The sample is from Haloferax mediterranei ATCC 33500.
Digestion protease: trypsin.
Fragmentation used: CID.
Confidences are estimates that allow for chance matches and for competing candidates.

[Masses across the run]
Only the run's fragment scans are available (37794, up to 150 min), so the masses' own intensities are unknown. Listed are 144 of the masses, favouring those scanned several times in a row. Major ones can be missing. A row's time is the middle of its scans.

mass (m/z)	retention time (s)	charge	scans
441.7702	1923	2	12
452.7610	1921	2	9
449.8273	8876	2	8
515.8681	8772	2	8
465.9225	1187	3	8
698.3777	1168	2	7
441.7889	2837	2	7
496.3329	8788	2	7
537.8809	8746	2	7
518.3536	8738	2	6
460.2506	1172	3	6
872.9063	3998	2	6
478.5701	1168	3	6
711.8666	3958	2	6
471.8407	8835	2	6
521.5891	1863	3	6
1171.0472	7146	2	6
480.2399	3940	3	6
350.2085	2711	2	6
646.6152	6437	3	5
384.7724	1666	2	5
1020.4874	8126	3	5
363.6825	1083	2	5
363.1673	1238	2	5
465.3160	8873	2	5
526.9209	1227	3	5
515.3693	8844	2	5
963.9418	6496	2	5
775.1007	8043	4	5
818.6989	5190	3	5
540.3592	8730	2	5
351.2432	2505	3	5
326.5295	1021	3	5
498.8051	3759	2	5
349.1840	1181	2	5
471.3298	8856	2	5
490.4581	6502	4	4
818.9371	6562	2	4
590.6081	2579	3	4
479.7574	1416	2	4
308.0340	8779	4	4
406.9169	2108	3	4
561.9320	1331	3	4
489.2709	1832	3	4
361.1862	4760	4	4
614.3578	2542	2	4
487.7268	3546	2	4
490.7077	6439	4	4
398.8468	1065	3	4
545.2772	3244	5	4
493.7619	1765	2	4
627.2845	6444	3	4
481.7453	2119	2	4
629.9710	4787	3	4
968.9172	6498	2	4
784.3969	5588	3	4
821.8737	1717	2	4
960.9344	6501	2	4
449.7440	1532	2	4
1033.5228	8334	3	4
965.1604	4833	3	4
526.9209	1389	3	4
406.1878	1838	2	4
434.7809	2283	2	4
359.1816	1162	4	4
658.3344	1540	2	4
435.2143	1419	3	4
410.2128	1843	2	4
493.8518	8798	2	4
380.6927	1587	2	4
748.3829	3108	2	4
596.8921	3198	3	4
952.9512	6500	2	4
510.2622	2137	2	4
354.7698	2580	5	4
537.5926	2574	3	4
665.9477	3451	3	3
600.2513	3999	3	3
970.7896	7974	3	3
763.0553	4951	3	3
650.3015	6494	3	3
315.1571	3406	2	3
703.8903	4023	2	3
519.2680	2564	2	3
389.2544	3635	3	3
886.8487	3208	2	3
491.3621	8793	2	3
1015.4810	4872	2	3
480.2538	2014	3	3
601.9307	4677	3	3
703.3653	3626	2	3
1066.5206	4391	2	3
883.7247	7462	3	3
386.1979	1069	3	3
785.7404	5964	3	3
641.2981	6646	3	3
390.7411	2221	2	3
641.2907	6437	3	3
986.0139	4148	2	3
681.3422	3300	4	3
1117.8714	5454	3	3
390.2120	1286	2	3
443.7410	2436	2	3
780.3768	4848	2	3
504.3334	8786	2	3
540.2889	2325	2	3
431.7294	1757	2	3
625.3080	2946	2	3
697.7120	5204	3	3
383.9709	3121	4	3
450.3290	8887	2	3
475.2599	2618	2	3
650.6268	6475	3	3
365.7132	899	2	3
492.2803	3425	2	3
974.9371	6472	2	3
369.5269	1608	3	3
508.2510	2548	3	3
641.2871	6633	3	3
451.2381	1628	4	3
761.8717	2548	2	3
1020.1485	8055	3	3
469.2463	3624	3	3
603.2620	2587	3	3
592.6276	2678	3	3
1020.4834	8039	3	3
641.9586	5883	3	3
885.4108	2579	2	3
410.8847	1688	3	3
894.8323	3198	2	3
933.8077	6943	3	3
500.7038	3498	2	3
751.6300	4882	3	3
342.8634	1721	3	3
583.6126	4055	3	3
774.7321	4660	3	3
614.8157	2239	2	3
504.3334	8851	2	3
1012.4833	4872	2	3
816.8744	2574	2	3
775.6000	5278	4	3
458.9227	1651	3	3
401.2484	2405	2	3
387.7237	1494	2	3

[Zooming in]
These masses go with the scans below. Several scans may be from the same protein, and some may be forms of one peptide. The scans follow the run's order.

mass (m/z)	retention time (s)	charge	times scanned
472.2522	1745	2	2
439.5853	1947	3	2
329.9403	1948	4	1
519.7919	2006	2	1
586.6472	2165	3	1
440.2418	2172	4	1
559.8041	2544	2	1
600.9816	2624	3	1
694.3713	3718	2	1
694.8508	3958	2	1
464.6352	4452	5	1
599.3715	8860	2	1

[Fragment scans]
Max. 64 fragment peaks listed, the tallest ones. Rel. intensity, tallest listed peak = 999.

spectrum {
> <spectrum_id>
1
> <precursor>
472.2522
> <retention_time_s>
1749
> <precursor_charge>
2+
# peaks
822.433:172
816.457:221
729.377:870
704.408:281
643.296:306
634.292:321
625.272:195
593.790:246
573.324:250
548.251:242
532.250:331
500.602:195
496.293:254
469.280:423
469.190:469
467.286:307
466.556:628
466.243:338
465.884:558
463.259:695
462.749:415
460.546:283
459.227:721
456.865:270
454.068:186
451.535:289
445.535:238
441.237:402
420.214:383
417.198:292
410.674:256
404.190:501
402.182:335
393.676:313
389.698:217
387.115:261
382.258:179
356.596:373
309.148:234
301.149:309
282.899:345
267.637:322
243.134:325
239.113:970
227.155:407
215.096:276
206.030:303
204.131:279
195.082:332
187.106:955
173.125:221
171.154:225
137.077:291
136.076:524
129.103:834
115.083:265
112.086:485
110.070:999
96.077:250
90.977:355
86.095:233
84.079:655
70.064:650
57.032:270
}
Rank 1: not identified

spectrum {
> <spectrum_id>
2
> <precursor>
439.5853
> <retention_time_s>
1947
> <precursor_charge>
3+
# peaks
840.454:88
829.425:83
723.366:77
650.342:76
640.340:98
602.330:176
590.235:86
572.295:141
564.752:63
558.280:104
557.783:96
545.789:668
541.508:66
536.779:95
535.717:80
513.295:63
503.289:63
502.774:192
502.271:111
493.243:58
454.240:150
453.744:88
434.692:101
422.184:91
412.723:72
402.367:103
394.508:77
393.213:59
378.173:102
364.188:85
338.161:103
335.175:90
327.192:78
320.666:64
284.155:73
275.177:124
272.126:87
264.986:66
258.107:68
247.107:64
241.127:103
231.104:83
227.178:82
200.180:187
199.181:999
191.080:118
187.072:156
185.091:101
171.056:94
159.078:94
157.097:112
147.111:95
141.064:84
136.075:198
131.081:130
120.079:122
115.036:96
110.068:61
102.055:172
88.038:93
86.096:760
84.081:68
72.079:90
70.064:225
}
Rank 1: LISPSAVHHIDK
Estimated confidence: 0.90
Could also be: none close
From: Uncharacterized protein (HFX_0141, I3R0X2)
Fragment ions:
70.064: imm P
72.079: imm V
84.081: imm K-NH3
86.096: imm L/I
131.081: int(SA-CO)
147.111: y1
157.097: int(SP-CO)
159.078: int(SA)
185.091: int(SP)
199.181: a2
227.178: b2
272.126: int(SPS)
453.744: y8^2
502.271: y9^2
536.779: y10-H2O^2
545.789: y10^2
602.330: y11^2

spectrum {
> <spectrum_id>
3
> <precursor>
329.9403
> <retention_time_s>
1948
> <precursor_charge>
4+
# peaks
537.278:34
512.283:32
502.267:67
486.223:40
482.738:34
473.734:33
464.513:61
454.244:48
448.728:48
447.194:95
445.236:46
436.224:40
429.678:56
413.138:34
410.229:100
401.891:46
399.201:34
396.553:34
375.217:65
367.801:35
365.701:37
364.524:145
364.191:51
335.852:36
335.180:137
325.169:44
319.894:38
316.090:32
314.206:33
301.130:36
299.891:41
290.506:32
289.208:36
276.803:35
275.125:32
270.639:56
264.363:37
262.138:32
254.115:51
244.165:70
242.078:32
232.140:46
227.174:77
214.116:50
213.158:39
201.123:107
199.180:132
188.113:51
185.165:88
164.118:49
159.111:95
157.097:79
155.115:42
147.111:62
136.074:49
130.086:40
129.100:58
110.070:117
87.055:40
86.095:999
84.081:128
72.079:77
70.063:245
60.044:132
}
Same neutral mass as scan 2, in a different charge state and at about the same time. Shared peaks include that scan's b2, y1 and y9^2.
Rank 1: LISPSAVHHIDK
Estimated confidence: 0.99
Could also be: none close
From: Uncharacterized protein (HFX_0141, I3R0X2)
Fragment ions:
60.044: imm S
70.063: imm P
72.079: imm V
84.081: imm K-NH3
86.095: imm L/I
110.070: imm H
129.100: y1-H2O
130.086: y1-NH3
147.111: y1
188.113: y3^2
199.180: a2
201.123: int(IS)
227.174: b2
262.138: y2
275.125: int(HH)
314.206: b3
325.169: y5^2
335.180: y9^3
364.191: y10^3
365.701: y6-H2O^2
375.217: y3
401.891: y11^3
410.229: y7^2
445.236: y8-NH3^2
502.267: y9^2
512.283: y4
537.278: y10-NH3^2

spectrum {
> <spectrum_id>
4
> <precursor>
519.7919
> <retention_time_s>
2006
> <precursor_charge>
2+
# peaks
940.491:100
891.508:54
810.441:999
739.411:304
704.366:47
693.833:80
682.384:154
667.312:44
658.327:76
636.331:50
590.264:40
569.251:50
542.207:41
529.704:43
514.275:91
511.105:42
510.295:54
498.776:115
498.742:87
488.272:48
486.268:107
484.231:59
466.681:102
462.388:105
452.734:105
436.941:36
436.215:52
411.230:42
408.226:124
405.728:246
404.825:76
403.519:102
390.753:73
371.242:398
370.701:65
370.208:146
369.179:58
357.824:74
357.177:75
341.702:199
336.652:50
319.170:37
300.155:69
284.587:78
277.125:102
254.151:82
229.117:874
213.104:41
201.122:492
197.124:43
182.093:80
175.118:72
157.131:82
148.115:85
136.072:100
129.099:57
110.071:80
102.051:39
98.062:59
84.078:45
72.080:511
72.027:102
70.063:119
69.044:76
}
Rank 1: VEAGPVDPVR
Estimated confidence: 0.90
Could also be: none close
From: TIGR04206 family protein (HFX_1033, I3R3D9)
Fragment ions:
70.063: imm P
72.080: imm V
175.118: y1
201.122: a2
229.117: b2
254.151: int(GPV)
300.155: b3
341.702: y6^2
357.177: b4
369.179: int(GPVD)
370.208: y7^2
371.242: y3
405.728: y8^2
436.215: b5-H2O
486.268: y4
682.384: y6
739.411: y7
810.441: y8

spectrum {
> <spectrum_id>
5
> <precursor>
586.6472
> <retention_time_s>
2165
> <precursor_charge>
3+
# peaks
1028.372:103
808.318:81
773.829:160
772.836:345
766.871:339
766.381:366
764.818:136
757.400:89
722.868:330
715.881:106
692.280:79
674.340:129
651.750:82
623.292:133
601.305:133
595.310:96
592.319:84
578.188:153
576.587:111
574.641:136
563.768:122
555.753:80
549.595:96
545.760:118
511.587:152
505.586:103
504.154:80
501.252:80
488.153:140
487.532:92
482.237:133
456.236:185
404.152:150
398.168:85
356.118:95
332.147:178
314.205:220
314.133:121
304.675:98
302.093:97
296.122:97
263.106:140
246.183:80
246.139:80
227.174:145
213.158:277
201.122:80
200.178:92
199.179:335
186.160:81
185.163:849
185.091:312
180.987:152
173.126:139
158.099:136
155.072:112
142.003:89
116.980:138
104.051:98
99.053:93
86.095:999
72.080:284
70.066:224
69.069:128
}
Against scan 2, this peptide measures about 441.19 Da heavier. Shared peaks include scan 2's b2. Shifted by that mass, divided by the ion's charge: that scan's y8^2 to 674.340 (y12^2 here), y9^2 to 722.868 (y13^2 here), y10^2 to 766.381 (y14^2 here).
Rank 1: LISPSAVHHIDKQPSE
Estimated confidence: 0.90
Could also be: none close
From: Uncharacterized protein (HFX_0141, I3R0X2)
Fragment ions:
70.066: imm P
72.080: imm V
86.095: imm L/I
199.179: a2
227.174: b2
314.133: y3-H2O
314.205: b3
332.147: y3
545.760: y9^2
595.310: y10^2
674.340: y12^2
722.868: y13^2
766.381: y14^2

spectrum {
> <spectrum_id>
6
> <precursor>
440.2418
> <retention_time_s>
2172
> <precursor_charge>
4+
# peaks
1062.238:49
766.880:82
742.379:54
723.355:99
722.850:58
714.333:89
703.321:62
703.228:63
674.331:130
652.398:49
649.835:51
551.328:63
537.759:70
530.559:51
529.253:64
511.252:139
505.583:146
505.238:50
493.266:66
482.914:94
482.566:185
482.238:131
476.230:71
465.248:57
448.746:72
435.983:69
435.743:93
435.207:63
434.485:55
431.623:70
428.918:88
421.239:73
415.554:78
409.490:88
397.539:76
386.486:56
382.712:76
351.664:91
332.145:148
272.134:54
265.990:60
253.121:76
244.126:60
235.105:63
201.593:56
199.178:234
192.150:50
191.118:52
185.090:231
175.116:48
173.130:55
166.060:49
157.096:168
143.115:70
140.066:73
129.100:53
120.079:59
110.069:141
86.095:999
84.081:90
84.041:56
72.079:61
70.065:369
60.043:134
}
Rank 1: LISPSAVHHIDKQPSE
Estimated confidence: 0.80
Could also be: none close
From: Uncharacterized protein (HFX_0141, I3R0X2), if the peptide is right
Fragment ions:
60.043: imm S
70.065: imm P
72.079: imm V
84.081: imm K-NH3
86.095: imm L/I
110.069: imm H
199.178: a2
332.145: y3
435.983: prec-NH3^4
482.238: y13^3
511.252: y14^3
551.328: b6-H2O
674.331: y12^2
703.321: y6
714.333: y13-NH3^2
722.850: y13^2
723.355: y13^2 isotope

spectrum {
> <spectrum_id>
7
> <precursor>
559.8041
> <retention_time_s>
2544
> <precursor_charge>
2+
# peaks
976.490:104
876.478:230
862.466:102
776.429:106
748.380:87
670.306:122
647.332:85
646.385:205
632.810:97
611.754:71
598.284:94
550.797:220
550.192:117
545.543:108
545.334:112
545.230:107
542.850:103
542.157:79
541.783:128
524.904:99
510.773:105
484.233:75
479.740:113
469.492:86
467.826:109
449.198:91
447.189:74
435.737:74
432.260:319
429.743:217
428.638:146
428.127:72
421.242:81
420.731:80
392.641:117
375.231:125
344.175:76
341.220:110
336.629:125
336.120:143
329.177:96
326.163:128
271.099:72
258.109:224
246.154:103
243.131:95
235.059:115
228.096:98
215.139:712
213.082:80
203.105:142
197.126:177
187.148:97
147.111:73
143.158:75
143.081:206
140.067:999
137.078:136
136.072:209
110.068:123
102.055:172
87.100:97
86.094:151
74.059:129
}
Rank 1: EITETLGTVR
Estimated confidence: 0.99
Could also be: none close
From: UPF0145 protein HFX_1454 (HFX_1454, I3R4K2)
Fragment ions:
74.059: imm T
86.094: imm L/I
102.055: a1
215.139: a2
243.131: b2
326.163: b3-H2O
344.175: b3
375.231: y3
429.743: y8-H2O^2
432.260: y4
545.334: y5
550.797: prec-H2O^2
646.385: y6
876.478: y8

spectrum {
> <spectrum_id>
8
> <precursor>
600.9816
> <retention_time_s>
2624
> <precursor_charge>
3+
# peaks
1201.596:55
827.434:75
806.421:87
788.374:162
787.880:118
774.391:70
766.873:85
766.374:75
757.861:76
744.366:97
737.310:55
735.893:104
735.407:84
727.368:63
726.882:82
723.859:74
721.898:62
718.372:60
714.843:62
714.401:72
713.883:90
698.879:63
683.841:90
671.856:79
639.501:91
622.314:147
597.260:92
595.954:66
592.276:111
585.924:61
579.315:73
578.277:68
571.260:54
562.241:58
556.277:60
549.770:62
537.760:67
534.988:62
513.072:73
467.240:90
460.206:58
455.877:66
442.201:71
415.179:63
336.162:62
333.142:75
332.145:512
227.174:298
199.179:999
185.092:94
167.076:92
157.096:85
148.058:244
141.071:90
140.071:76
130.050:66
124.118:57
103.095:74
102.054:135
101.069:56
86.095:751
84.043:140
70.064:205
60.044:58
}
Rank 1: LISPSAVHHIDK(carb)QPSE
Estimated confidence: 0.40
Could also be: none close
From: Uncharacterized protein (HFX_0141, I3R0X2), if the peptide is right
Fragment ions:
60.044: imm S
70.064: imm P
84.043: imm E-H2O
86.095: imm L/I
102.054: imm E
130.050: y1-H2O
148.058: y1
157.096: int(SP-CO)
185.092: int(SP)
199.179: a2
227.174: b2
332.145: y3
442.201: y4-H2O
460.206: y4
726.882: b13-NH3^2
735.407: b13^2
744.366: y13^2
787.880: y14^2
827.434: b15^2

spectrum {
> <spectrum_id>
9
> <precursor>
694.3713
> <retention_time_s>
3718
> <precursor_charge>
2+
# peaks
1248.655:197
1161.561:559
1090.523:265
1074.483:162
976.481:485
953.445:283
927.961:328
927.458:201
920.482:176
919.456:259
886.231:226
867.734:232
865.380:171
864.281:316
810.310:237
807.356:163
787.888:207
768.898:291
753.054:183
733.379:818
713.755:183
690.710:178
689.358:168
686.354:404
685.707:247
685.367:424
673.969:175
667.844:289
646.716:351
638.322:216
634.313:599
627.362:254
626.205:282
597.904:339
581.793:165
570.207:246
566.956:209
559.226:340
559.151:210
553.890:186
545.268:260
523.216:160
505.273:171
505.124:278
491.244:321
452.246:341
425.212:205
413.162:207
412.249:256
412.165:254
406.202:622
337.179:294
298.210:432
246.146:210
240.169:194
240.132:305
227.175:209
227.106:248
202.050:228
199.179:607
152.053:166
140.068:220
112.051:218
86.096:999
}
Rank 1: ILANGWVEVSSGR
Estimated confidence: 0.99
Could also be: none close
From: Uncharacterized protein (HFX_0141, I3R0X2)
Fragment ions:
86.096: imm L/I
199.179: a2
227.175: b2
298.210: b3
406.202: y4
412.249: b4
452.246: b5-NH3
505.273: y5
634.313: y6
638.322: b6-NH3
685.367: prec-H2O^2
733.379: y7
919.456: y8
976.481: y9
1090.523: y10
1161.561: y11

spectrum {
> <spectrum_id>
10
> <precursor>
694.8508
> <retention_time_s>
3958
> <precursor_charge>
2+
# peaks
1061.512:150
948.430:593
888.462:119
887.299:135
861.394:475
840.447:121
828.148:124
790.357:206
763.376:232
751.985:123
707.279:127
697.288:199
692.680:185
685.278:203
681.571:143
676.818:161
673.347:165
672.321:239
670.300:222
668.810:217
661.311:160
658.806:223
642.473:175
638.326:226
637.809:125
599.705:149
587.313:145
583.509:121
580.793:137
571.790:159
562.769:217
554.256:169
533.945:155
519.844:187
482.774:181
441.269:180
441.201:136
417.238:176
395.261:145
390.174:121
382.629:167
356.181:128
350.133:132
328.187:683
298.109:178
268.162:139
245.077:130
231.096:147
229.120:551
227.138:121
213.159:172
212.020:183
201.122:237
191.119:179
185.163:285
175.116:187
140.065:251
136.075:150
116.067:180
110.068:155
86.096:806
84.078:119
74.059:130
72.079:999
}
Rank 1: LDVLSAEDELER
Estimated confidence: 0.99
Could also be: none close
From: dihydropteroate synthase (folP, I3R8L4)
Fragment ions:
72.079: imm V
86.096: imm L/I
175.116: y1
185.163: int(VL-CO)
201.122: a2
213.159: int(VL)
229.120: b2
245.077: int(ED)
328.187: b3
417.238: y3
441.269: b4
571.790: y10-H2O^2
580.793: y10^2
661.311: y5
790.357: y6
861.394: y7
948.430: y8
1061.512: y9

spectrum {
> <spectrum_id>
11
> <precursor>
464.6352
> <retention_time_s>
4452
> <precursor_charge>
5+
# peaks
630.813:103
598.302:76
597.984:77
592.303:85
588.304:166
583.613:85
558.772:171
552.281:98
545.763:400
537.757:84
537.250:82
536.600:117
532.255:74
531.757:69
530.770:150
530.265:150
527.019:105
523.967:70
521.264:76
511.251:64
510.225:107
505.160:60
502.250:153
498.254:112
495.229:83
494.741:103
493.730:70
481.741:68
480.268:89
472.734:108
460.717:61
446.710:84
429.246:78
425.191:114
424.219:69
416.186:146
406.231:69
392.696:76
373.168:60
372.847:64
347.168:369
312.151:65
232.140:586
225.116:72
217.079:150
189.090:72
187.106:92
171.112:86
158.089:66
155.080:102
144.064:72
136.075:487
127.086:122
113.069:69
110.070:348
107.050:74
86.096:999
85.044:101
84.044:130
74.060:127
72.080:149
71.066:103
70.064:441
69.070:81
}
Rank 1: unidentified

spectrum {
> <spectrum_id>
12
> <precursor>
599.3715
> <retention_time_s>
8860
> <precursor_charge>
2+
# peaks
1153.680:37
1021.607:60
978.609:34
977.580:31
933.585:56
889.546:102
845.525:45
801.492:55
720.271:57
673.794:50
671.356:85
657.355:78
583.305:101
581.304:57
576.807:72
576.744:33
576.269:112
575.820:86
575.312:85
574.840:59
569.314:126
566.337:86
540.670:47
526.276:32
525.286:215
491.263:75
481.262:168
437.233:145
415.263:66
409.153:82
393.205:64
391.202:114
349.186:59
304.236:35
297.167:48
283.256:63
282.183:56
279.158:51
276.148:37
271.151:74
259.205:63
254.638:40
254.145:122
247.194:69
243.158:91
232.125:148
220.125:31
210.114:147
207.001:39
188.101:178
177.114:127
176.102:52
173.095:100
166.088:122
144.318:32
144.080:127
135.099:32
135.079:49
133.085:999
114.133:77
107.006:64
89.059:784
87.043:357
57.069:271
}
Rank 1: unidentified

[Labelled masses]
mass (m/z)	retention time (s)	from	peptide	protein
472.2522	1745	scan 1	unknown	-
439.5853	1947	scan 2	LISPSAVHHIDK	Uncharacterized protein (I3R0X2)
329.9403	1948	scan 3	LISPSAVHHIDK	Uncharacterized protein (I3R0X2)
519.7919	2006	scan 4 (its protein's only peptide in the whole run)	VEAGPVDPVR	TIGR04206 family protein (I3R3D9) (rests on one peptide)
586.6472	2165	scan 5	LISPSAVHHIDKQPSE	Uncharacterized protein (I3R0X2)
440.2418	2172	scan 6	LISPSAVHHIDKQPSE (uncertain)	Uncharacterized protein (I3R0X2), if the peptide is right
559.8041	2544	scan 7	EITETLGTVR	UPF0145 protein HFX_1454 (I3R4K2)
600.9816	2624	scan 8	LISPSAVHHIDK(carb)QPSE (only a guess)	Uncharacterized protein (I3R0X2), if the peptide is right
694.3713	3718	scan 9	ILANGWVEVSSGR	Uncharacterized protein (I3R0X2)
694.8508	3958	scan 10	LDVLSAEDELER	folP
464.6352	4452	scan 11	unknown	-
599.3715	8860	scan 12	unknown	-

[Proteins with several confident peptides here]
- Scans 2, 3, 5 and 9: 3 peptides of Uncharacterized protein (HFX_0141, I3R0X2). These scans cover residues 39-67 of its 67 residues. Scans 6 and 8 may belong here too.